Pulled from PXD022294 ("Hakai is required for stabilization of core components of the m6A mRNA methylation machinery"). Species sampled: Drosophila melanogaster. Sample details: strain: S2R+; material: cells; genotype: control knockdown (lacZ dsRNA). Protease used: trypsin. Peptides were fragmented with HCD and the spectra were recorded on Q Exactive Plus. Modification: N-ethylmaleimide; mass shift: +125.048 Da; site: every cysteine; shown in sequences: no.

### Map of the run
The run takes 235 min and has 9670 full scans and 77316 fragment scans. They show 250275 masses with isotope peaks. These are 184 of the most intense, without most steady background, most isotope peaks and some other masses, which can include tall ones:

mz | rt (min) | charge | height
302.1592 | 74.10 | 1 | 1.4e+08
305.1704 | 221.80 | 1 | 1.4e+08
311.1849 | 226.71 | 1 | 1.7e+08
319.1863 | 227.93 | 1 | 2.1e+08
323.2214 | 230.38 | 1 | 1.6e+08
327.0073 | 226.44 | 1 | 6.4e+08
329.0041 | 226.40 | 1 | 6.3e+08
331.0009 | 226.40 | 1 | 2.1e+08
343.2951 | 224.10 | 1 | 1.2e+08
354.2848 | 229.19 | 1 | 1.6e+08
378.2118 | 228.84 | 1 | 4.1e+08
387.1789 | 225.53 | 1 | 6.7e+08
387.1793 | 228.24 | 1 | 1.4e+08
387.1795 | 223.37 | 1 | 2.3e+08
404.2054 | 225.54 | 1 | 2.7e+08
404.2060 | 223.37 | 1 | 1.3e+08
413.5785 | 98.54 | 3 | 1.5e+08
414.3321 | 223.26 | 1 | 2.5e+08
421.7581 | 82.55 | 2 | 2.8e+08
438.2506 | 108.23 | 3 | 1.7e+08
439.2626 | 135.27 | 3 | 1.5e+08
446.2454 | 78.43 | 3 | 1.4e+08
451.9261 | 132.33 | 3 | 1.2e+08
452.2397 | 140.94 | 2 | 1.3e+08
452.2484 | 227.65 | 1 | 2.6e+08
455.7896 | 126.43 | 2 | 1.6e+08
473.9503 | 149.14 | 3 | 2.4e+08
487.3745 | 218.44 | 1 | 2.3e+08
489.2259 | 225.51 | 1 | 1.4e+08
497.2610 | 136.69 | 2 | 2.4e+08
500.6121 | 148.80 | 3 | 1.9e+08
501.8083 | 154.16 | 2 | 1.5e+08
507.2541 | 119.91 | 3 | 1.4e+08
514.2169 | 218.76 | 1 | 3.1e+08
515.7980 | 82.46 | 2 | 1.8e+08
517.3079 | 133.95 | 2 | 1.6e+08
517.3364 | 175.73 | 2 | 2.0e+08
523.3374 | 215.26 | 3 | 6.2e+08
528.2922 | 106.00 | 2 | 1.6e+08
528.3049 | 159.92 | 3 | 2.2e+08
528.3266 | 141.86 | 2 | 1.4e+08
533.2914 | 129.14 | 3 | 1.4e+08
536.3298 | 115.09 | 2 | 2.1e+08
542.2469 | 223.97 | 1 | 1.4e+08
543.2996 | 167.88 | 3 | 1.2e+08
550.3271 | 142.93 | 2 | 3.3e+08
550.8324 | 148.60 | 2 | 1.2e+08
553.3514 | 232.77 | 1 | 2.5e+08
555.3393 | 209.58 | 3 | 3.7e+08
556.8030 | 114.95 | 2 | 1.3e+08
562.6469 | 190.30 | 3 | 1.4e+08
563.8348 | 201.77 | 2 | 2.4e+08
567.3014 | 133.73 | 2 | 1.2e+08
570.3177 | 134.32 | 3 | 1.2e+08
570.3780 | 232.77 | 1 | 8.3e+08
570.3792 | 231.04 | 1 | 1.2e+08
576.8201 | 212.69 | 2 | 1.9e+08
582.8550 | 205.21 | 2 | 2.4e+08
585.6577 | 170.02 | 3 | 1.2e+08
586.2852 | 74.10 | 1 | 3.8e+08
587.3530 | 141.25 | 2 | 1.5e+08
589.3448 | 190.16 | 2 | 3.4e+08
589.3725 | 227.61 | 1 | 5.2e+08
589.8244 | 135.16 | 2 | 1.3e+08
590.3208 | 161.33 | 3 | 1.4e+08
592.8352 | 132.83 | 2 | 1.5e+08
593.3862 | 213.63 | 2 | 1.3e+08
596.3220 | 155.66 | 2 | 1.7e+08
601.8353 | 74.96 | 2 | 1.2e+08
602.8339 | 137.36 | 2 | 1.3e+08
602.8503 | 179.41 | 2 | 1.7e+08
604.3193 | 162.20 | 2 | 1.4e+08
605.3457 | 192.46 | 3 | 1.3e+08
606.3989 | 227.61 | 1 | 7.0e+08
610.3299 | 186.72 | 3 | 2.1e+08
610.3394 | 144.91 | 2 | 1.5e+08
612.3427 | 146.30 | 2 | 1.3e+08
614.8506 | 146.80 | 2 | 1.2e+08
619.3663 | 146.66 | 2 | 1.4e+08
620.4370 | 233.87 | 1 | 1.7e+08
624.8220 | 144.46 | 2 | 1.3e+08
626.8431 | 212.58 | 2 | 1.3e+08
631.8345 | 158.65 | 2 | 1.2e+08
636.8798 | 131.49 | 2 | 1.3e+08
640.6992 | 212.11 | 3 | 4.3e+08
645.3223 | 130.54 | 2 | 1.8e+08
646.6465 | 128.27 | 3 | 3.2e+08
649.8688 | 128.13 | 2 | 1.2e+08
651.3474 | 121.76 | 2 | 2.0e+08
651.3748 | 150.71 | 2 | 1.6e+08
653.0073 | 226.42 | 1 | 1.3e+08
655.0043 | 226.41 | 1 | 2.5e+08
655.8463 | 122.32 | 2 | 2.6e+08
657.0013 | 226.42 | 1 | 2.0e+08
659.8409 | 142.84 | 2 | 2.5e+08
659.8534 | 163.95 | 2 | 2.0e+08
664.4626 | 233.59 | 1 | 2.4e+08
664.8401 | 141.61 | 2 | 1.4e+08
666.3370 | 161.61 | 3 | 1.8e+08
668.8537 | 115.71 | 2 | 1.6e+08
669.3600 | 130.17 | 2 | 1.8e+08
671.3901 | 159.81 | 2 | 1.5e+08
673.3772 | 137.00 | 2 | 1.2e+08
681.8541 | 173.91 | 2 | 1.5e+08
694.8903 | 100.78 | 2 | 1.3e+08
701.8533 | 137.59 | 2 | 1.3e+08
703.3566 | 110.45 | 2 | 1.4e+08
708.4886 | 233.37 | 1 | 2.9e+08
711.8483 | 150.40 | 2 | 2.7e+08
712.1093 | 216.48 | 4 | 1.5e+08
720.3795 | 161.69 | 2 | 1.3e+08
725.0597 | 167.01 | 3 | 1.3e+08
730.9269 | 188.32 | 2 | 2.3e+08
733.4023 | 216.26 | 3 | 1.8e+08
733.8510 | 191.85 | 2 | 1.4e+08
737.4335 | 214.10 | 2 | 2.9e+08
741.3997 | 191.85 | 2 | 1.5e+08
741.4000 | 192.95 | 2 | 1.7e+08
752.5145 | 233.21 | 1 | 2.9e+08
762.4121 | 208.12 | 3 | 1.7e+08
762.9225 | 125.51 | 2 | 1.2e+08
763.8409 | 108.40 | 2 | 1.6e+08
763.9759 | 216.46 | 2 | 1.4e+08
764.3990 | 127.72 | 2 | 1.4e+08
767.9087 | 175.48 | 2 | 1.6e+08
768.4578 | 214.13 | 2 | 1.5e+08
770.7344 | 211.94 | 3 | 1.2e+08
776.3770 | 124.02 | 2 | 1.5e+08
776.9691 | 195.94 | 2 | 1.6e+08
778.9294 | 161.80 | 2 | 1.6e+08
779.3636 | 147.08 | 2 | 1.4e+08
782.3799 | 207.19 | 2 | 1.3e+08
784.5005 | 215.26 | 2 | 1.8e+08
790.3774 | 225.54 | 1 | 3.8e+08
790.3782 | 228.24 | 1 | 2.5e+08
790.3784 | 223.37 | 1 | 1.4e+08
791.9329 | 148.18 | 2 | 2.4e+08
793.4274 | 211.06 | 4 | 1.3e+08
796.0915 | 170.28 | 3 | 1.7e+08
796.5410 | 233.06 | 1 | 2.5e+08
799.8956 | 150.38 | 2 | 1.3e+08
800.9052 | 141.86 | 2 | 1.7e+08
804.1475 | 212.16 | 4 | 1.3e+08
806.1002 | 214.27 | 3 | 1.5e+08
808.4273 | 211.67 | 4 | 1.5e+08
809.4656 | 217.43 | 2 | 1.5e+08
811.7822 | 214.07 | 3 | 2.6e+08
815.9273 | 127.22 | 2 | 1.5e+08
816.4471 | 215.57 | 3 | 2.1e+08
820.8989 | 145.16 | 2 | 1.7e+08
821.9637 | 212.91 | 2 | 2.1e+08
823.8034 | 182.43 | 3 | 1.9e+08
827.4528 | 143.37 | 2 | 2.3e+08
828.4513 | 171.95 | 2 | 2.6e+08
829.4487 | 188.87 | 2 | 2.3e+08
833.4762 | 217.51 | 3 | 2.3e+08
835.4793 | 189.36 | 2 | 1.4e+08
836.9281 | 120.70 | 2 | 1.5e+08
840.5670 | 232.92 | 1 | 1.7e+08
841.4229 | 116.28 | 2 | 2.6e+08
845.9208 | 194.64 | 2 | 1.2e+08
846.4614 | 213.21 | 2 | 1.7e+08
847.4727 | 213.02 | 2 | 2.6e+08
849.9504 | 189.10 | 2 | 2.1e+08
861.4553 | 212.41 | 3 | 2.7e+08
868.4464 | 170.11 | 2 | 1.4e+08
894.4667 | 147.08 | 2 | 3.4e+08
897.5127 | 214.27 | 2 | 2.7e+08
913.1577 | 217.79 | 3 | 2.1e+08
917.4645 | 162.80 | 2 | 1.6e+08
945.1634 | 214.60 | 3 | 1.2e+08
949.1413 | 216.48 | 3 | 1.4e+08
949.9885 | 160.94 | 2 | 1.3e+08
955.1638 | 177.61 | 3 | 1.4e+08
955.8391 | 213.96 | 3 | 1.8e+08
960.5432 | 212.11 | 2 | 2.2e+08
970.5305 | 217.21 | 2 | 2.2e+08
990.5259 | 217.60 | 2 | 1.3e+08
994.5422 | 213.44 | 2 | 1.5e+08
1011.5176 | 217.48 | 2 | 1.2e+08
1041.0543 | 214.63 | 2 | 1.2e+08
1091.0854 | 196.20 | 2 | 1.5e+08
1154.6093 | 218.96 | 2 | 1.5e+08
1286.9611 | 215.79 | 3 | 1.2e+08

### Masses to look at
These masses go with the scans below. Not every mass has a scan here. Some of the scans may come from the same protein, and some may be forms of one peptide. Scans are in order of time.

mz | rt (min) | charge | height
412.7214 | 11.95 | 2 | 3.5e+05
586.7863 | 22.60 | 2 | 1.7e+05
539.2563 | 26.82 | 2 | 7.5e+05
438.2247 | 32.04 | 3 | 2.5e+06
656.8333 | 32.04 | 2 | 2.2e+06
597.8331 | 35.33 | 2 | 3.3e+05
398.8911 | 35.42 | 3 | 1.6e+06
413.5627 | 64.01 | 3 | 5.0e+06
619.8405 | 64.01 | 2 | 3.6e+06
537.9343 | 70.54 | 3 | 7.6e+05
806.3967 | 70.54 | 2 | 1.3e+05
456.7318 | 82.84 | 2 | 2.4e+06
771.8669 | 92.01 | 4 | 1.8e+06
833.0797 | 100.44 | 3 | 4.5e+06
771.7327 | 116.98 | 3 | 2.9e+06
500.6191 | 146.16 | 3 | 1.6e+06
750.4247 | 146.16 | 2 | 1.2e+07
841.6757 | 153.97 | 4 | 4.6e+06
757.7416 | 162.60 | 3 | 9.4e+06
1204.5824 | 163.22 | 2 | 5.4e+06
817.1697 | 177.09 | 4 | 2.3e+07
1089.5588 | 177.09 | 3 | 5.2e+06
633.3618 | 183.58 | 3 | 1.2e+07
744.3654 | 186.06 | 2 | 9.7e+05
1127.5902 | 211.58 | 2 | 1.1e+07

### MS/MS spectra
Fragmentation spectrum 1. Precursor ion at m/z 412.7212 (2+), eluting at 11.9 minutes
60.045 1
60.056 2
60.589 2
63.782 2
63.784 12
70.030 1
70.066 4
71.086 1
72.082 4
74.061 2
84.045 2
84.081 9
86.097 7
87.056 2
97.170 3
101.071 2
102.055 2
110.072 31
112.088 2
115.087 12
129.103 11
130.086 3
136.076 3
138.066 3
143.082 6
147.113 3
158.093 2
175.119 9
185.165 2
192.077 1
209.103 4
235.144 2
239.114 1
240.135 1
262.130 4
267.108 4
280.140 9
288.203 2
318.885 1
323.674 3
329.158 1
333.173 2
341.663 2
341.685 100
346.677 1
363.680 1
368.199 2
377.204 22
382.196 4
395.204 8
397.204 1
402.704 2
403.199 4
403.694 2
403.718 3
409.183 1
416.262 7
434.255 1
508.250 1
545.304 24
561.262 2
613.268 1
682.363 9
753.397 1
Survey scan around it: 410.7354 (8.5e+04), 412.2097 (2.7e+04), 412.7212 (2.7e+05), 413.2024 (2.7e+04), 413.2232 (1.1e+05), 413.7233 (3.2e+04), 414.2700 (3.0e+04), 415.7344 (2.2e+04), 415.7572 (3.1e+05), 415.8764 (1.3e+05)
Labelled peaks: 175.119 y1 +R | 288.203 y2 +L | 416.262 y3 +Q | 545.304 y4 +E | 682.363 y5 +H | 341.685 y5²⁺ | 753.397 y6 +A | 377.204 y6²⁺ | 143.082 b2 +AA | 280.140 b3 +H | 409.183 b4 +E | 158.093 y1-NH3 | 333.173 y5-NH3²⁺ | 368.199 y6-H2O²⁺ | 262.130 b3-H2O | 115.087 a2 | 403.718 precursor-H2O²⁺ | 209.103 int(AH) | 239.114 int(HE-CO) | 267.108 int(HE) | 508.250 int(HEQL) | 84.045 Imm-E-H2O | 86.097 Imm-L/I | 101.071 Imm-Q | 102.055 Imm-E | 110.072 Imm-H | 112.088 Imm-R-NH3
Assignment: AAHEQLR, very strong, 99%

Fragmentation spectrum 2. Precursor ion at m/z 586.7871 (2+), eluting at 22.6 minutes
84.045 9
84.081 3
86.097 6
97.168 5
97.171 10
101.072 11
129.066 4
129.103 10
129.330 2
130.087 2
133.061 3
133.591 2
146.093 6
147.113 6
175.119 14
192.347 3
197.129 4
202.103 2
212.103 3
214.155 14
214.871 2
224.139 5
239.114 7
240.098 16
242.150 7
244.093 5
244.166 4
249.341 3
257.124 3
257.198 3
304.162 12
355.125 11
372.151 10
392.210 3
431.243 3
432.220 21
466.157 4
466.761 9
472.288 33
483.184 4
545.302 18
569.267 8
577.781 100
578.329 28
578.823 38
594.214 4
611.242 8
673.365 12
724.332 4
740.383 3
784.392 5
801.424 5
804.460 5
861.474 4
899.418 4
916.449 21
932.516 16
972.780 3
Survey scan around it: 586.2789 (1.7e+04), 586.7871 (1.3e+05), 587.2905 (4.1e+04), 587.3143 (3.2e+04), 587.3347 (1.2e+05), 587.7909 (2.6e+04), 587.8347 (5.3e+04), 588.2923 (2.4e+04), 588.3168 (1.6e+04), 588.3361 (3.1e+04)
Labelled peaks: 175.119 y1 +R | 304.162 y2 +E | 432.220 y3 +Q | 545.302 y4 +L | 673.365 y5 +Q | 801.424 y6 +Q | 916.449 y7 +D | 257.124 b2 +QQ | 372.151 b3 +D | 784.392 y6-NH3 | 392.210 y6-H2O²⁺ | 899.418 y7-NH3 | 239.114 b2-H2O | 240.098 b2-NH3 | 355.125 b3-NH3 | 483.184 b4-NH3 | 611.242 b5-NH3 | 724.332 b6-NH3 | 101.072 a1 | 577.781 precursor-H2O²⁺ | 214.155 int(QL-CO) | 242.150 int(QL) | 244.093 int(QD) | 84.045 Imm-E-H2O | 86.097 Imm-L/I
Assignment: QQDQQLQER, very strong, 99%

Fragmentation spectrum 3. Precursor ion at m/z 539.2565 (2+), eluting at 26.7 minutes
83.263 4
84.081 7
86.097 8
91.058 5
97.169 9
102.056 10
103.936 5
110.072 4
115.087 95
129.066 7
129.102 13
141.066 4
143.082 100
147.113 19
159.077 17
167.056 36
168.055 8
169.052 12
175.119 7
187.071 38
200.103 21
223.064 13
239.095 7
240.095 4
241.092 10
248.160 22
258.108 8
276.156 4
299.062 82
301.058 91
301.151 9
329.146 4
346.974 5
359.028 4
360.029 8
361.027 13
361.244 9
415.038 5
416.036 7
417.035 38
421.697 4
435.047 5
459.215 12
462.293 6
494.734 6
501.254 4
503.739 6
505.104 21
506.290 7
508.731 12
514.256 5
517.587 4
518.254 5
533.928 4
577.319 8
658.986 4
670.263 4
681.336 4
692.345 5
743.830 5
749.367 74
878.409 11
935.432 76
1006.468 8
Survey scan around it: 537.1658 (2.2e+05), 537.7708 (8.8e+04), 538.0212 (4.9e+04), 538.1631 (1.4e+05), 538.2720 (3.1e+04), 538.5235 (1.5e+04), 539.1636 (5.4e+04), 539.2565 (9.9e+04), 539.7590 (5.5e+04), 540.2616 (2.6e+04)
Labelled peaks: 147.113 y1 +K | 248.160 y2 +T | 361.244 y3 +I | 462.293 y4 +T | 577.319 y5 +D | 692.345 y6 +D | 749.367 y7 +G | 878.409 y8 +E | 935.432 y9 +G | 1006.468 y10 +A | 503.739 y10²⁺ | 143.082 b2 +AA | 200.103 b3 +G | 329.146 b4 +E | 129.102 y1-H2O | 459.215 y9-H2O²⁺ | 494.734 y10-H2O²⁺ | 115.087 a2 | 301.151 a4 | 129.066 int(AG) | 159.077 int(GE-CO) | 187.071 int(GE) | 258.108 int(AGE) | 84.081 Imm-K-NH3 | 86.097 Imm-L/I | 102.056 Imm-E
Assignment: AAGEGDDTITK, very strong, 99%

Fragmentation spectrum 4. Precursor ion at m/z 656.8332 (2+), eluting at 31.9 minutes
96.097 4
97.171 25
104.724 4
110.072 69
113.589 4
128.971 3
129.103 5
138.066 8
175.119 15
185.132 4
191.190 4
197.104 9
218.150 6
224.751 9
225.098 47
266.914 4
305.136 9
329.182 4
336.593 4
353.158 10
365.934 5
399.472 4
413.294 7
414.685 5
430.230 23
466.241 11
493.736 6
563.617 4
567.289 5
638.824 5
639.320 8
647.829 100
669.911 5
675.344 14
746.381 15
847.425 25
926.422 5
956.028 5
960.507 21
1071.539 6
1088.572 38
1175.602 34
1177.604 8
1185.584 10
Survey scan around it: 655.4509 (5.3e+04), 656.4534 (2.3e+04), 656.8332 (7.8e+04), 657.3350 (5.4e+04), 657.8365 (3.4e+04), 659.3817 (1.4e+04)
Labelled peaks: 175.119 y1 +R | 675.344 y6 | 746.381 y7 +A | 847.425 y8 +T | 960.507 y9 +L | 1088.572 y10 +Q | 1175.602 y11 +S | 225.098 b2 +HS | 353.158 b3 +Q | 466.241 b4 +L | 567.289 b5 +T | 1071.539 y10-NH3 | 197.104 a2 | 647.829 precursor-H2O²⁺ | 329.182 int(SQL) | 430.230 int(SQLT) | 110.072 Imm-H
Assignment: HSQLTATAQAER, very strong, 99%

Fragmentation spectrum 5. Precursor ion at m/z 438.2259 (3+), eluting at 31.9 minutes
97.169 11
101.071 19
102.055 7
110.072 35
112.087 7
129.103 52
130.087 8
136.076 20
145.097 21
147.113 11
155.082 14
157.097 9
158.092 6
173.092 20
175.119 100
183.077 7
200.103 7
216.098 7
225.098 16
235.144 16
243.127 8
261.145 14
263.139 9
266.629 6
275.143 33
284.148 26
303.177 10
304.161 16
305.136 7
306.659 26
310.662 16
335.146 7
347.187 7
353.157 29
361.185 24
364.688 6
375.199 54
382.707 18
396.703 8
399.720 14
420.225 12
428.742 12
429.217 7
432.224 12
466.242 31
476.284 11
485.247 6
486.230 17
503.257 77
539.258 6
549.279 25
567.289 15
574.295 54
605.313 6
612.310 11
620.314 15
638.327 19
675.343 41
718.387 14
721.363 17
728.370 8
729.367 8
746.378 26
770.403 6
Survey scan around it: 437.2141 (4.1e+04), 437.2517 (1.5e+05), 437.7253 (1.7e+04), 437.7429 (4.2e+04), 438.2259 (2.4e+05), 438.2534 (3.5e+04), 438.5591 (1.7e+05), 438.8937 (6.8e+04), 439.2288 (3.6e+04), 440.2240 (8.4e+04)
Same neutral mass as scan 4, at another charge and at about the same time. The peaks in common include scan 4's b2, b3, b4, b5, y1, y6 and y7.
Labelled peaks: 175.119 y1 +R | 304.161 y2 +E | 375.199 y3 +A | 503.257 y4 +Q | 574.295 y5 +A | 675.343 y6 +T | 746.378 y7 +A | 225.098 b2 +HS | 353.157 b3 +Q | 466.242 b4 +L | 567.289 b5 +T | 284.148 b5²⁺ | 638.327 b6 +A | 158.092 y1-NH3 | 485.247 y4-H2O | 486.230 y4-NH3 | 243.127 y4-H2O²⁺ | 728.370 y7-H2O | 364.688 y7-H2O²⁺ | 335.146 b3-H2O | 549.279 b5-H2O | 275.143 b5-H2O²⁺ | 620.314 b6-H2O | 310.662 b6-H2O²⁺ | 721.363 b7-H2O | 361.185 b7-H2O²⁺ | 396.703 b8-H2O²⁺ | 432.224 precursor-H2O³⁺ | 145.097 int(TA-CO) | 155.082 int(TA-H2O) | 173.092 int(TA) | 200.103 int(AQ) | 216.098 int(SQ) | 101.071 Imm-Q | 102.055 Imm-E | 110.072 Imm-H | 112.087 Imm-R-NH3
Assignment: HSQLTATAQAER, very strong, 99%

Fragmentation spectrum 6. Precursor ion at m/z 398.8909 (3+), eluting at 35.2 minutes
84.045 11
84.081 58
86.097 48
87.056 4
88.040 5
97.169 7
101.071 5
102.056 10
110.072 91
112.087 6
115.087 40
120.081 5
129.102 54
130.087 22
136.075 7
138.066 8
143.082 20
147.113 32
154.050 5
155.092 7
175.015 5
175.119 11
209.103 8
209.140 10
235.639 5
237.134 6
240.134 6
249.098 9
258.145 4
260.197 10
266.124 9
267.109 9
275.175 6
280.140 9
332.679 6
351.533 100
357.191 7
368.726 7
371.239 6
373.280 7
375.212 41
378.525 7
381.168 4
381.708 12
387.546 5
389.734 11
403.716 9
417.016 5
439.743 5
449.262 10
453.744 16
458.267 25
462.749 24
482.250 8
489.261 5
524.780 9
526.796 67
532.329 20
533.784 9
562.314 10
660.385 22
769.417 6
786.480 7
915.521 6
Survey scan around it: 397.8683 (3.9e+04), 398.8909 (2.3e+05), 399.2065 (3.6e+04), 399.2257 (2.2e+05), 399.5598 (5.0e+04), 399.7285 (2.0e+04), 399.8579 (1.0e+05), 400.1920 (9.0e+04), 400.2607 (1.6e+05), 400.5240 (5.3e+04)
Against scan 1, the neutral mass is about 370.22 Da heavier. The peaks in common include scan 1's b2 and b3. Moved by the same mass, divided by the ion's charge: scan 1's y3 to 786.480 (y6 here), y4 to 915.521 (y7 here), y5²⁺ to 526.796 (y8²⁺ here), y6²⁺ to 562.314 (y9²⁺ here).
Labelled peaks: 147.113 y1 +K | 786.480 y6 | 915.521 y7 +E | 458.267 y7²⁺ | 526.796 y8²⁺ +H | 351.533 y8³⁺ | 562.314 y9²⁺ +A | 375.212 y9³⁺ | 143.082 b2 +AA | 280.140 b3 +H | 403.716 b7²⁺ | 524.780 b9²⁺ +LE | 129.102 y1-H2O | 130.087 y1-NH3 | 258.145 y2-H2O | 449.262 y7-H2O²⁺ | 115.087 a2 | 84.045 Imm-E-H2O | 84.081 Imm-K-NH3 | 86.097 Imm-L/I | 101.071 Imm-Q | 102.056 Imm-E | 110.072 Imm-H | 112.087 Imm-R-NH3
Assignment: AAHEQLRLEK, very strong, 99%

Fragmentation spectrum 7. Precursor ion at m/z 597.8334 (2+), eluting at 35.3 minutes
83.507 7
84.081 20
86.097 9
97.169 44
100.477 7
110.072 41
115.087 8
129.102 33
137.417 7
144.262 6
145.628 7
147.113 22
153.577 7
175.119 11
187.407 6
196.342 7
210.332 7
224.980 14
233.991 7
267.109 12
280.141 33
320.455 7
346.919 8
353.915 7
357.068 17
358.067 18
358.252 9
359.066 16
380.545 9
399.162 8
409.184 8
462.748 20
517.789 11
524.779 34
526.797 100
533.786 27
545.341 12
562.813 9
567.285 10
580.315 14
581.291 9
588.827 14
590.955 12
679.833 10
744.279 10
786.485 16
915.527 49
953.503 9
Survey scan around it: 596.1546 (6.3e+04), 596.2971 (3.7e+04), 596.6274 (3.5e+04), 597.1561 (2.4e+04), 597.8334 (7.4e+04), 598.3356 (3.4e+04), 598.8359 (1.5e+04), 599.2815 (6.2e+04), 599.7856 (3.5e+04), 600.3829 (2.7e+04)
Same neutral mass as scan 6, in a different charge state and at about the same time. Recurring here: that scan's b3, b9²⁺, y1, y6, y7 and y8²⁺.
Labelled peaks: 147.113 y1 +K | 545.341 y4 +RLE | 786.485 y6 +QL | 915.527 y7 +E | 526.797 y8²⁺ +H | 280.141 b3 +AAH | 409.184 b4 +E | 524.779 b9²⁺ | 129.102 y1-H2O | 517.789 y8-H2O²⁺ | 115.087 a2 | 588.827 precursor-H2O²⁺ | 267.109 int(HE) | 84.081 Imm-K-NH3 | 86.097 Imm-L/I | 110.072 Imm-H
Assignment: AAHEQLRLEK, very strong, 99%

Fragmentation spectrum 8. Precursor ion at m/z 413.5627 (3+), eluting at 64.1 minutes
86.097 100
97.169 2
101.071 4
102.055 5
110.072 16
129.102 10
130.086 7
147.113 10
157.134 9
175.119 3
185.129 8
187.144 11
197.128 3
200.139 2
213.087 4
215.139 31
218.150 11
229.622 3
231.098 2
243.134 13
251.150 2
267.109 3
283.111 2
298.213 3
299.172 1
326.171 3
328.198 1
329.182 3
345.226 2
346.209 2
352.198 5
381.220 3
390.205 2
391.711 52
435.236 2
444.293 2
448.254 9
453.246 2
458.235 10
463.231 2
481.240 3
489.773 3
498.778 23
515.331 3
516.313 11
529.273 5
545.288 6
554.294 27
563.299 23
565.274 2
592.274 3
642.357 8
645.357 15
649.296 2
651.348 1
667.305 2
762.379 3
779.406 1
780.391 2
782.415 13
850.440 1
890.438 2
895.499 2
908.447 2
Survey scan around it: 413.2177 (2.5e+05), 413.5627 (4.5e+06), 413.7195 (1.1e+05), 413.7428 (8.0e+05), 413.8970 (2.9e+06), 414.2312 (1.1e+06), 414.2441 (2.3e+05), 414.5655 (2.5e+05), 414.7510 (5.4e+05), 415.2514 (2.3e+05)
Labelled peaks: 147.113 y1 +K | 218.150 y2 +A | 346.209 y3 +Q | 516.313 y5 +GI | 645.357 y6 +E | 782.415 y7 +H | 391.711 y7²⁺ | 895.499 y8 +L | 448.254 y8²⁺ | 299.172 y8³⁺ | 498.778 y9²⁺ +T | 563.299 y10²⁺ +E | 243.134 b2 +LE | 780.391 b7 | 129.102 y1-H2O | 130.086 y1-NH3 | 200.139 y2-H2O | 328.198 y3-H2O | 329.182 y3-NH3 | 489.773 y9-H2O²⁺ | 554.294 y10-H2O²⁺ | 326.171 b3-H2O | 762.379 b7-H2O | 215.139 a2 | 213.087 int(ET-H2O) | 231.098 int(ET) | 251.150 int(LH) | 267.109 int(HE) | 352.198 int(TLH) | 481.240 int(ETLH) | 86.097 Imm-L/I | 101.071 Imm-Q | 102.055 Imm-E | 110.072 Imm-H
Assignment: LETLHEGIQAK, very strong, 99%
Probably mixed in: ALLAPADR (2+, m/z 413.74): 175.119 y1 | 185.129 b2 | 298.213 b3 | 458.235 y4 | 529.273 y5 | 642.357 y6

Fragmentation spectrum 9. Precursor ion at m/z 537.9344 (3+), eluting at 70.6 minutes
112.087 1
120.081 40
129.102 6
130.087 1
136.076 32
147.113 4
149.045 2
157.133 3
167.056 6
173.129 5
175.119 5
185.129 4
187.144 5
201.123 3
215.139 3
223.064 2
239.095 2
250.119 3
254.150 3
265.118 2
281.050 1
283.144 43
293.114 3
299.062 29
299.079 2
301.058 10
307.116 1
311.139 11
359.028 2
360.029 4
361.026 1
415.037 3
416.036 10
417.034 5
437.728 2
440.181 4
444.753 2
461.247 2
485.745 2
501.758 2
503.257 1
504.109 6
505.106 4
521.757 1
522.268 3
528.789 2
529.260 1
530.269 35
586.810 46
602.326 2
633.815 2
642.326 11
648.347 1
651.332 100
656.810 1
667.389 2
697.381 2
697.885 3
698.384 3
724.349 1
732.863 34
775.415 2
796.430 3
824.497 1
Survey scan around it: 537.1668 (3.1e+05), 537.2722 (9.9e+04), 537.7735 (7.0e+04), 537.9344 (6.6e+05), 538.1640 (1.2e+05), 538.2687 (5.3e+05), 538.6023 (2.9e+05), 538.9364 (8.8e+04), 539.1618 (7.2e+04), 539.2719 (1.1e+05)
Labelled peaks: 175.119 y1 +R | 461.247 y4 +AQS | 437.728 y7²⁺ +REQ | 501.758 y8²⁺ +Q | 530.269 y9²⁺ +G | 586.810 y10²⁺ +L | 651.332 y11²⁺ +E | 732.863 y12²⁺ +Y | 311.139 b2 +FY | 440.181 b3 +E | 521.757 y9-NH3²⁺ | 642.326 y11-H2O²⁺ | 724.349 y12-NH3²⁺ | 283.144 a2 | 265.118 int(YE-CO) | 293.114 int(YE) | 112.087 Imm-R-NH3 | 120.081 Imm-F | 136.076 Imm-Y
Assignment: FYELGQREQAQSR, very strong, 99%

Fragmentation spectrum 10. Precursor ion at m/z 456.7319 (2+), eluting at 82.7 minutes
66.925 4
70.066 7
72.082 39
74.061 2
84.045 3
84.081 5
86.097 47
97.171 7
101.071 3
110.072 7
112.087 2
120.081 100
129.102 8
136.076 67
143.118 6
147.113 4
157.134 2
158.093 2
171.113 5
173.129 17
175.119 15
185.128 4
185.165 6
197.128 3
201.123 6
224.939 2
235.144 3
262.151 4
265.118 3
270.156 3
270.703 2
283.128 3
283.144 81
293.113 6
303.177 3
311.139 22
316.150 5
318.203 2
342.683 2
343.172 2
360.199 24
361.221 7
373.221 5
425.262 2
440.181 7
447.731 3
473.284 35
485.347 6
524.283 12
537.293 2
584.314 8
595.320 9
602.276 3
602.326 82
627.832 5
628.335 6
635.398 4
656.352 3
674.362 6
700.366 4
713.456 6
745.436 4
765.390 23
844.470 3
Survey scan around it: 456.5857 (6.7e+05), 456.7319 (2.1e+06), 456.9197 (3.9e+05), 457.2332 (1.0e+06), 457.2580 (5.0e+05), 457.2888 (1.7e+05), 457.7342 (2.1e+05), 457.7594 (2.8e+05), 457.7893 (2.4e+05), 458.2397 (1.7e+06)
Against scan 9, this peptide measures about 699.33 Da lighter. Shared peaks include scan 9's b2, b3 and y1.
Labelled peaks: 175.119 y1 +R | 303.177 y2 +Q | 360.199 y3 +G | 473.284 y4 +L | 602.326 y5 +E | 765.390 y6 +Y | 311.139 b2 +FY | 440.181 b3 +E | 158.093 y1-NH3 | 343.172 y3-NH3 | 584.314 y5-H2O | 283.144 a2 | 447.731 precursor-H2O²⁺ | 143.118 int(LG-CO) | 171.113 int(LG) | 265.118 int(YE-CO) | 293.113 int(YE) | 84.045 Imm-E-H2O | 86.097 Imm-L/I | 101.071 Imm-Q | 112.087 Imm-R-NH3 | 120.081 Imm-F | 136.076 Imm-Y
Assignment: FYELGQR, very strong, 99%
Probably mixed in: LYRPGSVAYVSR (3+, m/z 456.59): 262.151 y2 | 361.221 y3 | 524.283 y4 | 595.320 y5 | 674.362 b6 | 844.470 b8

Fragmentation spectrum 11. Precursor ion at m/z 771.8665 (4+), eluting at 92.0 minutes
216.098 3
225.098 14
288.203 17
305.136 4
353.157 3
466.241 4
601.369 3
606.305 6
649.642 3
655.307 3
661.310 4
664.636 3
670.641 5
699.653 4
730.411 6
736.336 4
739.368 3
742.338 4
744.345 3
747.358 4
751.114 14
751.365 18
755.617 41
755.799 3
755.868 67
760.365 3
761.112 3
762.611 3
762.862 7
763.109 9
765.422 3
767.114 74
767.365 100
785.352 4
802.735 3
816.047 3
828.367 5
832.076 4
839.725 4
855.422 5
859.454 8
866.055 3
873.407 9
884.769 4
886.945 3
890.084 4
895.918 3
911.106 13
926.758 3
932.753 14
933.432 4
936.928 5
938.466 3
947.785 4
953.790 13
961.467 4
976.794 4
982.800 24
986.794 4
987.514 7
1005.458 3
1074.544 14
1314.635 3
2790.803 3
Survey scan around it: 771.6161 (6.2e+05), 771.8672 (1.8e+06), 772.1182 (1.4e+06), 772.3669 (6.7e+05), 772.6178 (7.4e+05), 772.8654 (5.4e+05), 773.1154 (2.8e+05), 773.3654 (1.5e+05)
Labelled peaks: 288.203 y2 +LR | 601.369 y5 +LAE | 730.411 y6 +E | 859.454 y7 +E | 987.514 y8 +Q | 1074.544 y9 +S | 606.305 y10²⁺ +H | 816.047 y21³⁺ | 839.725 y22³⁺ +A | 873.407 y23³⁺ +T | 911.106 y24³⁺ +L | 953.790 y25³⁺ +Q | 982.800 y26³⁺ +S | 225.098 b2 +HS | 353.157 b3 +Q | 466.241 b4 +L | 739.368 b7 +TAT | 938.466 b9 +AQ | 936.928 b17²⁺ | 1005.458 b18²⁺ +H | 670.641 b18³⁺ | 699.653 b19³⁺ +S | 742.338 b20³⁺ +Q | 785.352 b21³⁺ +E | 828.367 b22³⁺ +E | 866.055 b23³⁺ +L | 932.753 b25³⁺ +AE | 755.617 precursor-CH4SO⁴⁺ | 767.114 precursor-H2O⁴⁺ | 767.365 precursor-NH3⁴⁺ | 216.098 int(SQ) | 755.868 precursor-CH4SO⁴⁺ 13C
Assignment: HSQLTATAQAEREQM[+15.9949]SSHSQEELAELR selected as M+1, very strong, 99%

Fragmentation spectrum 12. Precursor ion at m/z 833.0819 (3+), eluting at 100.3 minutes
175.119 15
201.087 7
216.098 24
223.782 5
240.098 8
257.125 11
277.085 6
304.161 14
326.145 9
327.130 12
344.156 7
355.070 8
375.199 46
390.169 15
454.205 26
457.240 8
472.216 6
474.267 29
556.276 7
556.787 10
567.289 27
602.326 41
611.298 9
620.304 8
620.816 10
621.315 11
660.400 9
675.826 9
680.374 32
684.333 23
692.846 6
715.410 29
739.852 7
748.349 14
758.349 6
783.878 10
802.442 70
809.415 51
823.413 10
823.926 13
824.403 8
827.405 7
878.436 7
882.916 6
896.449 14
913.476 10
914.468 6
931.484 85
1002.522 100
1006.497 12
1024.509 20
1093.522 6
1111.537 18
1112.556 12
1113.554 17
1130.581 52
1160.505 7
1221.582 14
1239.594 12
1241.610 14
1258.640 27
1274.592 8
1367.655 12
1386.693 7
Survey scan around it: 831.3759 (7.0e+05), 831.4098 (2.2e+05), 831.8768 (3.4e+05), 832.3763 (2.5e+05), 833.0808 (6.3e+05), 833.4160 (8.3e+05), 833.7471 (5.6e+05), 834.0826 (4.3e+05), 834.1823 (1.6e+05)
Labelled peaks: 175.119 y1 +R | 304.161 y2 +E | 375.199 y3 +A | 474.267 y4 +V | 602.326 y5 +Q | 715.410 y6 +L | 802.442 y7 +S | 931.484 y8 +E | 1002.522 y9 +A | 1130.581 y10 +Q | 1258.640 y11 +Q | 1386.693 y12 +Q | 326.145 b3 +TSH | 454.205 b4 +Q | 567.289 b5 +L | 680.374 b6 +L | 809.415 b7 +E | 896.449 b8 +S | 1024.509 b9 +Q | 1111.537 b10 +S | 556.276 b10²⁺ | 1239.594 b11 +Q | 620.304 b11²⁺ | 1367.655 b12 +Q | 684.333 b12²⁺ | 783.878 b14²⁺ +QA | 457.240 y4-NH3 | 913.476 y8-H2O | 1113.554 y10-NH3 | 556.787 y10-H2O²⁺ | 1241.610 y11-NH3 | 620.816 y11-H2O²⁺ | 621.315 y11-NH3²⁺ | 878.436 b8-H2O | 1006.497 b9-H2O | 1093.522 b10-H2O | 1221.582 b11-H2O | 611.298 b11-H2O²⁺ | 739.852 b13-NH3²⁺ | 882.916 b16-H2O²⁺ | 827.405 precursor-NH3³⁺ | 201.087 int(AE) | 216.098 int(SQ) | 257.125 int(QQ) | 344.156 int(QSQ) | 472.216 int(QSQQ)
Assignment: TSHQLLESQSQQQAESLQVAER, very strong, 99%

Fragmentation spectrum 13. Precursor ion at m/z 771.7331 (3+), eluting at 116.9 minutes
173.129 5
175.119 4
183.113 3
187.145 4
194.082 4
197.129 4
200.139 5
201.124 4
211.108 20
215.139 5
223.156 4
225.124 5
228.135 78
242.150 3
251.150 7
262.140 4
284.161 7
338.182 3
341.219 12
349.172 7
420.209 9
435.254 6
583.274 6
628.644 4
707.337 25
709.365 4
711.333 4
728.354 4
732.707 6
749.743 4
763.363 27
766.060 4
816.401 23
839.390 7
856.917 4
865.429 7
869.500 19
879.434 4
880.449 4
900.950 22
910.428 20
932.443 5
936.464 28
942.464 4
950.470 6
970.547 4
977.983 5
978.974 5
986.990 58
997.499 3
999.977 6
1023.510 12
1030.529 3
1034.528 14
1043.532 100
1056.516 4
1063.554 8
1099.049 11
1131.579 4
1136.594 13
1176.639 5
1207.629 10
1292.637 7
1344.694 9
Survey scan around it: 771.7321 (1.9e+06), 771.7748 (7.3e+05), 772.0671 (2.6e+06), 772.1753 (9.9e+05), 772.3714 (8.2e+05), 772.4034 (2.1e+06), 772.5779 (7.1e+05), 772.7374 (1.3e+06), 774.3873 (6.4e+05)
Labelled peaks: 262.140 y2 +DK | 349.172 y3 +S | 420.209 y4 +A | 583.274 y5 +Y | 711.333 y6 +Q | 839.390 y7 +Q | 910.428 y8 +A | 1023.510 y9 +L | 1136.594 y10 +L | 1207.629 y11 +A | 1344.694 y12 +H | 865.429 y15²⁺ +QEQ | 900.950 y16²⁺ +A | 936.464 y17²⁺ +A | 986.990 y18²⁺ +T | 1043.532 y19²⁺ +L | 228.135 b2 +VQ | 341.219 b3 +L | 856.917 y15-NH3²⁺ | 977.983 y18-H2O²⁺ | 1034.528 y19-H2O²⁺ | 1099.049 y20-NH3²⁺ | 211.108 b2-NH3 | 200.139 a2 | 766.060 precursor-NH3³⁺ | 187.145 int(LT-CO) | 197.129 int(LT-H2O) | 215.139 int(LT) | 242.150 int(QL)
Assignment: VQLTAAQEQHALLAQQYASDK, very strong, 99%

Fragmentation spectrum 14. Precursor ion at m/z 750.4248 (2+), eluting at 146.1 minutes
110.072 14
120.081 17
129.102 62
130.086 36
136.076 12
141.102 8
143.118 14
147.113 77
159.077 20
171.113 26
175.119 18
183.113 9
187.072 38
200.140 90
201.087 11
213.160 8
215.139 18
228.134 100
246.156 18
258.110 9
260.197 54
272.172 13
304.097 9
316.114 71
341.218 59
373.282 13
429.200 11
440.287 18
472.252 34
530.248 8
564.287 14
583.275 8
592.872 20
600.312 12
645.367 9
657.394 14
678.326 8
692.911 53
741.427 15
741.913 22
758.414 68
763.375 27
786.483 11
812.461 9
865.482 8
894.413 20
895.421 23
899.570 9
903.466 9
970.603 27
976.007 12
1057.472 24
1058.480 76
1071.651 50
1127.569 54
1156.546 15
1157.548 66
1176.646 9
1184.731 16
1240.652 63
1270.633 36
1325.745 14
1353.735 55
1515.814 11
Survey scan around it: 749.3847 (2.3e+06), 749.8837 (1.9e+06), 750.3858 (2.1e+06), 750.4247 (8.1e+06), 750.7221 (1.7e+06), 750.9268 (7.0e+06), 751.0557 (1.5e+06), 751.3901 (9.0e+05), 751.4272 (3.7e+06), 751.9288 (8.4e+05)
Labelled peaks: 147.113 y1 +K | 260.197 y2 +L | 373.282 y3 +I | 786.483 y6 +RQE | 899.570 y7 +L | 970.603 y8 +A | 1071.651 y9 +T | 1184.731 y10 +I | 592.872 y10²⁺ | 657.394 y11²⁺ +E | 692.911 y12²⁺ +A | 187.072 b2 +DA | 316.114 b3 +E | 429.200 b4 +I | 530.248 b5 +T | 1127.569 b10 | 564.287 b10²⁺ | 1240.652 b11 +I | 1353.735 b12 +L | 129.102 y1-H2O | 130.086 y1-NH3 | 583.275 b6-H2O | 159.077 a2 | 1325.745 a12 | 741.427 precursor-H2O²⁺ | 741.913 precursor-NH3²⁺ | 201.087 int(AE) | 215.139 int(IT) | 258.110 int(QE)
Assignment: DAEITALRQEILK, very strong, 99%
Probably mixed in: NIIVYMYQPEAR (2+, m/z 748.88): 175.119 y1 | 228.134 b2 | 246.156 y2 | 341.218 b3 | 440.287 b4 | 472.252 y4 | 600.312 y5 | 763.375 y6 | 894.413 y7 | 1057.472 y8 | 1156.546 y9

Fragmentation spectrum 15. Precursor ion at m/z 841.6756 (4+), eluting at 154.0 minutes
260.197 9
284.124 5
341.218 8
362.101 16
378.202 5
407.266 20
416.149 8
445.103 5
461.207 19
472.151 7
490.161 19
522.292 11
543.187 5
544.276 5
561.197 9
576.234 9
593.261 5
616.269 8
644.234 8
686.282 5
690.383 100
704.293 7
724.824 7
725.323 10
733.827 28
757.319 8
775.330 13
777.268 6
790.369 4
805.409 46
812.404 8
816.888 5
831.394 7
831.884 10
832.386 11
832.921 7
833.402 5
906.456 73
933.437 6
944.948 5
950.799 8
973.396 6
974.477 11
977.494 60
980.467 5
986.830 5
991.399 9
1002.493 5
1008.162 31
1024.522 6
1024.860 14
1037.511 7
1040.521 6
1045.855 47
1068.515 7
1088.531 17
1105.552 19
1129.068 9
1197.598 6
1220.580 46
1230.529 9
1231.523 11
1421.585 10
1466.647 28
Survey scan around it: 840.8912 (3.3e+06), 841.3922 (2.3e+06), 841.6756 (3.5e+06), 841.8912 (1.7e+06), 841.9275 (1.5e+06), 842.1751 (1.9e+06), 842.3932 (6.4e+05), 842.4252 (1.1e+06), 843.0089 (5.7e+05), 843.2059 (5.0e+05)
Labelled peaks: 1068.515 y9 | 816.888 y14²⁺ | 944.948 y16²⁺ +QQ | 980.467 y17²⁺ +A | 1129.068 y20²⁺ +ALL | 1197.598 y21²⁺ +H | 950.799 y25³⁺ | 974.477 y26³⁺ +A | 1008.162 y27³⁺ +T | 1045.855 y28³⁺ +L | 341.218 b3 +VQL
Assignment: VQLTAAQEQHALLAQQYASDKANFEM[+15.9949]TIAR selected as M+1, strong, 85%

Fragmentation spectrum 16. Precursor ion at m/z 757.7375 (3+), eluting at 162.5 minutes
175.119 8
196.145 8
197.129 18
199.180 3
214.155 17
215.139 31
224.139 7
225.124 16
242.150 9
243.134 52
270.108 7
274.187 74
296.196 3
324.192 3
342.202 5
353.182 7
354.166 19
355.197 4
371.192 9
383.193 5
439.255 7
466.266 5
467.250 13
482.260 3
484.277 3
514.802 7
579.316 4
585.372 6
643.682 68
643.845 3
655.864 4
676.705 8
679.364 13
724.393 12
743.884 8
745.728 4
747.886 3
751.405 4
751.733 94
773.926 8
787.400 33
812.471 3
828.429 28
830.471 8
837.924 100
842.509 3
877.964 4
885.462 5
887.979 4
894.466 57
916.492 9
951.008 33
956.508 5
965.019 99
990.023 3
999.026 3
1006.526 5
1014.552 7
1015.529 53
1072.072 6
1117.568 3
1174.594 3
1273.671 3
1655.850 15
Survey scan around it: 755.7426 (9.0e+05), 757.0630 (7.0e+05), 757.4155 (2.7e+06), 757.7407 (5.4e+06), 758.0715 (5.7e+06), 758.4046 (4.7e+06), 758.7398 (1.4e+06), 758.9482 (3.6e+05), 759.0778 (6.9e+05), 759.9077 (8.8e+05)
Labelled peaks: 175.119 y1 +R | 514.802 y9²⁺ | 643.845 y11²⁺ +EE | 679.364 y12²⁺ +A | 787.400 y14²⁺ +SE | 837.924 y15²⁺ +T | 894.466 y16²⁺ +L | 951.008 y17²⁺ +L | 1015.529 y18²⁺ +E | 1072.072 y19²⁺ +L | 242.150 b2 +QL | 371.192 b3 +E | 484.277 b4 +L | 885.462 y16-H2O²⁺ | 1006.526 y18-H2O²⁺ | 224.139 b2-H2O | 225.124 b2-NH3 | 353.182 b3-H2O | 354.166 b3-NH3 | 466.266 b4-H2O | 467.250 b4-NH3 | 214.155 a2 | 751.733 precursor-H2O³⁺ | 197.129 int(LT-H2O) | 215.139 int(LT) | 243.134 int(LE)
Assignment: QLELLTSEAEESRQQLAGLR, very strong, 99%

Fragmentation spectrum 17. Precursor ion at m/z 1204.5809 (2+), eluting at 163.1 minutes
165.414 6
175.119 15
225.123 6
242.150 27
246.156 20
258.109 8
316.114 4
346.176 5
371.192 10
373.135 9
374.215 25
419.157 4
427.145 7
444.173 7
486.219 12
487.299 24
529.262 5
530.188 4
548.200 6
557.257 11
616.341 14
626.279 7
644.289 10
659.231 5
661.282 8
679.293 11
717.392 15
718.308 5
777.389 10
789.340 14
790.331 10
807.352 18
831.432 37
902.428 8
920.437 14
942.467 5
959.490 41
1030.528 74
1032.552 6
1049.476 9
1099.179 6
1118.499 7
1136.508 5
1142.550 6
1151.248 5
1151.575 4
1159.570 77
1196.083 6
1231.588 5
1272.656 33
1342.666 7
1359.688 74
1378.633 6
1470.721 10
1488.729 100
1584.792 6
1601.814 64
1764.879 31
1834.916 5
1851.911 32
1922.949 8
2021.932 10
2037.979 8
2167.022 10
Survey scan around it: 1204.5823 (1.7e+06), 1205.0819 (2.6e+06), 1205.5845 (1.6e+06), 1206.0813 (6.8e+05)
Labelled peaks: 175.119 y1 +R | 246.156 y2 +A | 374.215 y3 +Q | 487.299 y4 +L | 616.341 y5 +E | 717.392 y6 +T | 831.432 y7 +N | 959.490 y8 +Q | 1030.528 y9 +A | 1159.570 y10 +E | 1272.656 y11 +L | 1359.688 y12 +S | 1488.729 y13 +E | 1601.814 y14 +I | 1764.879 y15 +Y | 1851.911 y16 +S | 1922.949 y17 +A | 2037.979 y18 +D | 2167.022 y19 +E | 242.150 b2 +LQ | 371.192 b3 +E | 486.219 b4 +D | 557.257 b5 +A | 644.289 b6 +S | 807.352 b7 +Y | 920.437 b8 +I | 1049.476 b9 +E | 1136.508 b10 +S | 1378.633 b12 +LE | 942.467 y8-NH3 | 1142.550 y10-NH3 | 1342.666 y12-NH3 | 1470.721 y13-H2O | 1584.792 y14-NH3 | 225.123 b2-NH3 | 626.279 b6-H2O | 789.340 b7-H2O | 790.331 b7-NH3 | 902.428 b8-H2O | 1118.499 b10-H2O | 1231.588 b11-H2O | 529.262 a5 | 258.109 int(QE) | 316.114 int(EDA) | 373.135 int(QED) | 444.173 int(QEDA)
Assignment: LQEDASYIESLEAQNTELQAR, very strong, 99%

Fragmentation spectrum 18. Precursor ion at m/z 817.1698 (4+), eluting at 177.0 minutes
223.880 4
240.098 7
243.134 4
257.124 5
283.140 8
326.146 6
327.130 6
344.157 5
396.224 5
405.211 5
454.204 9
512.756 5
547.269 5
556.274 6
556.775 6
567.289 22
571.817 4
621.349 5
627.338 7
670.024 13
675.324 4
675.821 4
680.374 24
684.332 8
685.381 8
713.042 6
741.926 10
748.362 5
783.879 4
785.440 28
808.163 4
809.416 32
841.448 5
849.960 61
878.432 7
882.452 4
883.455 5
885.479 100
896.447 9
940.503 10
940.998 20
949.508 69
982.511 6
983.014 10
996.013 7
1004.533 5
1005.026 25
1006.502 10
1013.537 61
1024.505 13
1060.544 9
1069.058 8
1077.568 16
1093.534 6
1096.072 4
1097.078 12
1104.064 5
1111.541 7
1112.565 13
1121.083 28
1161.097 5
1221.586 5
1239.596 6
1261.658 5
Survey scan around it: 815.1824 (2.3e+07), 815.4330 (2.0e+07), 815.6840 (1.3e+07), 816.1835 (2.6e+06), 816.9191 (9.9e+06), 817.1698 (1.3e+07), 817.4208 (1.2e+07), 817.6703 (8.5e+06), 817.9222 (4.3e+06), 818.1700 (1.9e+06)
Labelled peaks: 571.817 y9²⁺ | 621.349 y10²⁺ +V | 685.381 y11²⁺ +Q | 741.926 y12²⁺ +L | 785.440 y13²⁺ +S | 849.960 y14²⁺ +E | 885.479 y15²⁺ +A | 949.508 y16²⁺ +Q | 1013.537 y17²⁺ +Q | 1077.568 y18²⁺ +Q | 1121.083 y19²⁺ +S | 326.146 b3 +TSH | 454.204 b4 +Q | 567.289 b5 +L | 680.374 b6 +L | 809.416 b7 +E | 405.211 b7²⁺ | 896.447 b8 +S | 1024.505 b9 +Q | 512.756 b9²⁺ | 1111.541 b10 +S | 556.274 b10²⁺ | 1239.596 b11 +Q | 684.332 b12²⁺ +Q | 748.362 b13²⁺ +Q | 783.879 b14²⁺ +A | 841.448 y14-NH3²⁺ | 940.503 y16-H2O²⁺ | 940.998 y16-NH3²⁺ | 1004.533 y17-H2O²⁺ | 1005.026 y17-NH3²⁺ | 1069.058 y18-NH3²⁺ | 1112.565 y19-NH3²⁺ | 878.432 b8-H2O | 1006.502 b9-H2O | 1093.534 b10-H2O | 547.269 b10-H2O²⁺ | 1221.586 b11-H2O | 675.324 b12-H2O²⁺ | 675.821 b12-NH3²⁺ | 243.134 int(LE) | 257.124 int(QQ) | 344.157 int(QSQ) | 556.775 b10²⁺ 13C
Assignment: TSHQLLESQSQQQAESLQVAERELQQLR selected as M+1, very strong, 99%

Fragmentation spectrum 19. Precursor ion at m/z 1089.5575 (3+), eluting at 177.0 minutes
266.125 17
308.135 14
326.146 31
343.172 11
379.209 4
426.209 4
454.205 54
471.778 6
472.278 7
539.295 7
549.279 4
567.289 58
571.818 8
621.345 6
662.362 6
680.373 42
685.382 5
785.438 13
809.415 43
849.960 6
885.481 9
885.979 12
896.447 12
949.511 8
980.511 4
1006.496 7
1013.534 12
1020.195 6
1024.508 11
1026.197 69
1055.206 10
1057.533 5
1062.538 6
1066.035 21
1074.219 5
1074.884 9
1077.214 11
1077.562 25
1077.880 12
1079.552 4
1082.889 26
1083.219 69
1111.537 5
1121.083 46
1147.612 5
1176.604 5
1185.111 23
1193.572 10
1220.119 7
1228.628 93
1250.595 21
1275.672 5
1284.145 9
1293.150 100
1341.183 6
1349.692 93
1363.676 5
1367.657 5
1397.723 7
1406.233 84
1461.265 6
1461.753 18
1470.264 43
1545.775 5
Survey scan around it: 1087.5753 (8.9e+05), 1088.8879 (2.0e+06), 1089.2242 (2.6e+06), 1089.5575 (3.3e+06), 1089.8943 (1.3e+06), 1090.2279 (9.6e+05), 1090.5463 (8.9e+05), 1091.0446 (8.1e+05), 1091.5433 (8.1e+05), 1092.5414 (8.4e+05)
Labelled peaks: 471.778 y7²⁺ | 571.818 y9²⁺ +AE | 685.382 y11²⁺ +QV | 785.438 y13²⁺ +SL | 849.960 y14²⁺ +E | 885.481 y15²⁺ +A | 949.511 y16²⁺ +Q | 1013.534 y17²⁺ +Q | 1077.562 y18²⁺ +Q | 1121.083 y19²⁺ +S | 1185.111 y20²⁺ +Q | 1228.628 y21²⁺ +S | 1293.150 y22²⁺ +E | 1349.692 y23²⁺ +L | 1406.233 y24²⁺ +L | 1470.264 y25²⁺ +Q | 980.511 y25³⁺ | 1026.197 y26³⁺ +H | 1055.206 y27³⁺ +S | 326.146 b3 +TSH | 454.205 b4 +Q | 567.289 b5 +L | 680.373 b6 +L | 809.415 b7 +E | 896.447 b8 +S | 1024.508 b9 +Q | 1111.537 b10 +S | 1367.657 b12 +QQ | 1545.775 b27²⁺ | 1176.604 y20-NH3²⁺ | 1220.119 y21-NH3²⁺ | 1284.145 y22-H2O²⁺ | 1341.183 y23-NH3²⁺ | 1397.723 y24-NH3²⁺ | 1461.265 y25-H2O²⁺ | 1461.753 y25-NH3²⁺ | 308.135 b3-H2O | 549.279 b5-H2O | 662.362 b6-H2O | 1006.496 b9-H2O | 426.209 a4 | 539.295 a5 | 1082.889 precursor-H2O³⁺ | 1083.219 precursor-NH3³⁺ | 266.125 int(HQ) | 379.209 int(HQL) | 472.278 y7²⁺ 13C | 885.979 y15²⁺ 13C
Assignment: TSHQLLESQSQQQAESLQVAERELQQLR selected as M+2, very strong, 99%

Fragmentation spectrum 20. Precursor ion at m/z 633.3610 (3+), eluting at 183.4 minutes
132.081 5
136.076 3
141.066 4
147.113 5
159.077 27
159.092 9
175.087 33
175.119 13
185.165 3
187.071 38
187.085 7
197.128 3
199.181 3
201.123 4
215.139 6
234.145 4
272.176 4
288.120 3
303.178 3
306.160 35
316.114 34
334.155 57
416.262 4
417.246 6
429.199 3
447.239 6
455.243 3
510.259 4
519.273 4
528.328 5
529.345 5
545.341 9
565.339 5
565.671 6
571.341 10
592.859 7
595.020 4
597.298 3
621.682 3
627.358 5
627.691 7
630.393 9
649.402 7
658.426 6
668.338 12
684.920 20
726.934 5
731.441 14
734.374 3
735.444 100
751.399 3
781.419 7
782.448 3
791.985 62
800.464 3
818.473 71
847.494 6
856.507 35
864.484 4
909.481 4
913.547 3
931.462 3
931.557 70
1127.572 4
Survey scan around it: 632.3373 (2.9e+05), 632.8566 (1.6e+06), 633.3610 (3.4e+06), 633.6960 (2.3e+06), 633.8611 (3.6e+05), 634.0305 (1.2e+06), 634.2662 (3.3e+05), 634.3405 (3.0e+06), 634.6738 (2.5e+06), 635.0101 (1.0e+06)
Relative to scan 14, this peptide measures about 398.23 Da heavier. Recurring here: that scan's b2, b3, b4 and b10. Shifted by that mass, divided by the ion's charge: that scan's y1 to 545.341 (y4 here), y2 to 658.426 (y5 here), y10²⁺ to 791.985 (y13²⁺ here), y11²⁺ to 856.507 (y14²⁺ here).
Labelled peaks: 175.119 y1 +R | 417.246 y3 +LE | 545.341 y4 +K | 658.426 y5 +L | 592.859 y9²⁺ | 649.402 y10²⁺ +L | 684.920 y11²⁺ +A | 735.444 y12²⁺ +T | 791.985 y13²⁺ +I | 528.328 y13³⁺ | 856.507 y14²⁺ +E | 571.341 y14³⁺ | 595.020 y15³⁺ +A | 187.071 b2 +DA | 316.114 b3 +E | 429.199 b4 +I | 1127.572 b10 | 726.934 y12-NH3²⁺ | 847.494 y14-H2O²⁺ | 159.077 a2 | 288.120 a3 | 627.358 precursor-H2O³⁺ | 627.691 precursor-NH3³⁺ | 197.128 int(IT-H2O) | 215.139 int(IT)
Assignment: DAEITALRQEILKLER, very strong, 99%
Probably mixed in: IRPDDALQQLQIFESK (3+, m/z 634.34): 147.113 y1 | 234.145 y2 | 510.259 y4 | 597.298 b5 | 668.338 b6 | 751.399 y6 | 781.419 b7 | 864.484 y7 | 909.481 b8

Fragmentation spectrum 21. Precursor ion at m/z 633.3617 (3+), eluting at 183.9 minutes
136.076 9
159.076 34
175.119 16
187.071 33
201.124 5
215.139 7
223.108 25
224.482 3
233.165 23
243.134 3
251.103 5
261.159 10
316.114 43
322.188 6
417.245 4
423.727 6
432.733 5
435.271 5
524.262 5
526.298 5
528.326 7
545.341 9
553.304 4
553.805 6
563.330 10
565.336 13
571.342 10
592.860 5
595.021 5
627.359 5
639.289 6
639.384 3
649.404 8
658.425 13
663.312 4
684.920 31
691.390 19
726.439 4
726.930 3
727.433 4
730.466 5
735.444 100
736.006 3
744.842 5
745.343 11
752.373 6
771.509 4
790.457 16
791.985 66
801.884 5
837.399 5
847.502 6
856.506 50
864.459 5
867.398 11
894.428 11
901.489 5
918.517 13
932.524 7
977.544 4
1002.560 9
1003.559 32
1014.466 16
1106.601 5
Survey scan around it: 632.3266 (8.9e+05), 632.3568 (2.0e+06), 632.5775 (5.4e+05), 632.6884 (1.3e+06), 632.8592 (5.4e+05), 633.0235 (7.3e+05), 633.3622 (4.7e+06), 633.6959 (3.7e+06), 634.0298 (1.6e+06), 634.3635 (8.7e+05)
The same precursor as scan 20 and at about the same time. The peaks in common include scan 20's y10²⁺, y11²⁺, y12²⁺, y13²⁺, y13³⁺, y14²⁺, y14³⁺ and y15³⁺.
Labelled peaks: 175.119 y1 +R | 417.245 y3 +LE | 545.341 y4 +K | 658.425 y5 +L | 771.509 y6 +I | 592.860 y9²⁺ +RQE | 649.404 y10²⁺ +L | 684.920 y11²⁺ +A | 735.444 y12²⁺ +T | 791.985 y13²⁺ +I | 528.326 y13³⁺ | 856.506 y14²⁺ +E | 571.342 y14³⁺ | 595.021 y15³⁺ +A | 187.071 b2 +DA | 316.114 b3 +E | 726.439 y12-H2O²⁺ | 726.930 y12-NH3²⁺ | 847.502 y14-H2O²⁺ | 159.076 a2 | 627.359 precursor-H2O³⁺ | 215.139 int(IT) | 243.134 int(EI) | 727.433 y12-NH3²⁺ 13C
Assignment: DAEITALRQEILKLER, very strong, 99%

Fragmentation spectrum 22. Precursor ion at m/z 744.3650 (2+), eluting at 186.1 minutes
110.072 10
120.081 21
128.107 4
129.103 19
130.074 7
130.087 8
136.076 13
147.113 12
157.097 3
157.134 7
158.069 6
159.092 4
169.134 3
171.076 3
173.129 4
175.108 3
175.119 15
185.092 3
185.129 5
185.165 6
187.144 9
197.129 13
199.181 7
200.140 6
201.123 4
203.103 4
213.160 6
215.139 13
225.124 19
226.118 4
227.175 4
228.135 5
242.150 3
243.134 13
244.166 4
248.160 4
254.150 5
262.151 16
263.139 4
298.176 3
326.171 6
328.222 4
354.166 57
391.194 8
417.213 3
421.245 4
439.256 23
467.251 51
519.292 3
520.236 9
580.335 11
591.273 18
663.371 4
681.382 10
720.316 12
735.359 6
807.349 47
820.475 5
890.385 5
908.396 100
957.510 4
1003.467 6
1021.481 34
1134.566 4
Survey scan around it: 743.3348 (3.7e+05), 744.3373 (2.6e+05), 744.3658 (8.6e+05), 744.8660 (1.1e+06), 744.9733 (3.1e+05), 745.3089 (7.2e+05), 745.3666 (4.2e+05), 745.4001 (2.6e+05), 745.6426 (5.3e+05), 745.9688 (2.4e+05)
Labelled peaks: 175.119 y1 +R | 262.151 y2 +S | 391.194 y3 +E | 520.236 y4 +E | 591.273 y5 +A | 720.316 y6 +E | 807.349 y7 +S | 908.396 y8 +T | 1021.481 y9 +L | 1134.566 y10 +L | 225.124 b2 +[-17.0265]-QL | 354.166 b3 +E | 467.251 b4 +L | 580.335 b5 +L | 681.382 b6 +T | 890.385 y8-H2O | 1003.467 y9-H2O | 663.371 b6-H2O | 197.129 a2 | 326.171 a3 | 439.256 a4 | 735.359 precursor-H2O²⁺ | 187.144 int(LT-CO) | 199.181 int(LL-CO) | 215.139 int(LT) | 227.175 int(LL) | 243.134 int(LE) | 328.222 int(LLT)
Assignment: [-17.0265]-QLELLTSEAEESR, very strong, 99%

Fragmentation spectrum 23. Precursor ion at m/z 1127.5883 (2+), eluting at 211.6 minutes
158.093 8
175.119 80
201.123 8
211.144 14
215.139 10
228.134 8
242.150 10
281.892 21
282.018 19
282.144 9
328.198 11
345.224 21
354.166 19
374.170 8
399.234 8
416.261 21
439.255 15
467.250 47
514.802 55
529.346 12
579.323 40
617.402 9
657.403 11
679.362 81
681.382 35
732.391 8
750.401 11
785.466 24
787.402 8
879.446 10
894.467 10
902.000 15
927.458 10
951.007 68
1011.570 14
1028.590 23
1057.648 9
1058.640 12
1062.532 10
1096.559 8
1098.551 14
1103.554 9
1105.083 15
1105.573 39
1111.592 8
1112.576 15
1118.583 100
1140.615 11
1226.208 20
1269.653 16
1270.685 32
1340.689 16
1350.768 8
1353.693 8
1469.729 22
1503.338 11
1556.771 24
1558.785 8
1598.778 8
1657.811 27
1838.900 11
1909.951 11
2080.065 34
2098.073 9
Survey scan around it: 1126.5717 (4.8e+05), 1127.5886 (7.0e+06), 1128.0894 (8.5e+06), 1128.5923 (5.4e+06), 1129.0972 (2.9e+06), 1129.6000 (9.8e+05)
Against scan 16, this peptide measures about 17.03 Da lighter. Recurring here: scan 16's y1, y12²⁺, y14²⁺, y16²⁺ and y17²⁺. Moved by the same mass: that scan's b3 to 354.166, b4 to 467.250.
Labelled peaks: 175.119 y1 +R | 345.224 y3 +GL | 416.261 y4 +A | 529.346 y5 +L | 657.403 y6 +Q | 785.466 y7 +Q | 1028.590 y9 +SR | 579.323 y10²⁺ +E | 679.362 y12²⁺ +AE | 787.402 y14²⁺ +SE | 894.467 y16²⁺ +LT | 951.007 y17²⁺ +L | 354.166 b3 +[-17.0265]-QLE | 467.250 b4 +L | 681.382 b6 +LT | 1838.900 b16 | 1909.951 b17 +A | 2080.065 b19 +GL | 158.093 y1-NH3 | 328.198 y3-NH3 | 399.234 y4-NH3 | 1011.570 y9-NH3 | 1140.615 y10-NH3 | 1269.653 y11-NH3 | 1340.689 y12-NH3 | 1556.771 y14-NH3 | 1657.811 y15-NH3 | 750.401 b7-H2O | 879.446 b8-H2O | 439.255 a4 | 1118.583 precursor-H2O²⁺ | 215.139 int(LT) | 242.150 int(QL)
Assignment: [-17.0265]-QLELLTSEAEESRQQLAGLR, very strong, 99%

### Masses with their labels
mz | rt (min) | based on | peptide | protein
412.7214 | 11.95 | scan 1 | AAHEQLR | lva
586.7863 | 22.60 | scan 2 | QQDQQLQER | lva
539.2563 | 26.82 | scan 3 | AAGEGDDTITK | lva
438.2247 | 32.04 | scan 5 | HSQLTATAQAER | lva
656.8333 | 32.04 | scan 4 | HSQLTATAQAER | lva
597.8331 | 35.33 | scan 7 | AAHEQLRLEK | lva
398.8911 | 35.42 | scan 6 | AAHEQLRLEK | lva
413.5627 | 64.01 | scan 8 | LETLHEGIQAK | lva
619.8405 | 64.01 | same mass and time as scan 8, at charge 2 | LETLHEGIQAK | lva
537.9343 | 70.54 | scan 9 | FYELGQREQAQSR | lva
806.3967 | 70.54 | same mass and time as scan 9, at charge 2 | FYELGQREQAQSR | lva
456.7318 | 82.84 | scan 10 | FYELGQR | lva
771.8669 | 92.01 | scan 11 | HSQLTATAQAEREQM[+15.9949]SSHSQEELAELR selected as M+1 | lva
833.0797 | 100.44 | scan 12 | TSHQLLESQSQQQAESLQVAER | lva
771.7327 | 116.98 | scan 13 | VQLTAAQEQHALLAQQYASDK | lva
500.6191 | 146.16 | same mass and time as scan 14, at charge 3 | DAEITALRQEILK | lva
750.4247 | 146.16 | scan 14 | DAEITALRQEILK | lva
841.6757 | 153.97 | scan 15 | VQLTAAQEQHALLAQQYASDKANFEM[+15.9949]TIAR selected as M+1 | lva
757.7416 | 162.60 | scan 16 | QLELLTSEAEESRQQLAGLR | lva
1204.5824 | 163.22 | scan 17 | LQEDASYIESLEAQNTELQAR | lva
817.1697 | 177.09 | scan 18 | TSHQLLESQSQQQAESLQVAERELQQLR selected as M+1 | lva
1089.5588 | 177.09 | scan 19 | TSHQLLESQSQQQAESLQVAERELQQLR selected as M+2 | lva
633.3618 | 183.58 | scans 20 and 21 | DAEITALRQEILKLER | lva
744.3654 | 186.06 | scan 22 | [-17.0265]-QLELLTSEAEESR | lva
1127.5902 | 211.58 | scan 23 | [-17.0265]-QLELLTSEAEESRQQLAGLR | lva

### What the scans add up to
- Scans 1, 2, 3, 4, 5, 6, 7, 8, 9, 10, 11, 12, 13, 14, 15, 16, 17, 18, 19, 20, 21, 22 and 23: 18 peptides of Protein lava lamp (lva, Q8MSS1). These scans cover residues 1294-1319, 1322-1422, 1463-1504 and 1514-1540 of its 2779 residues.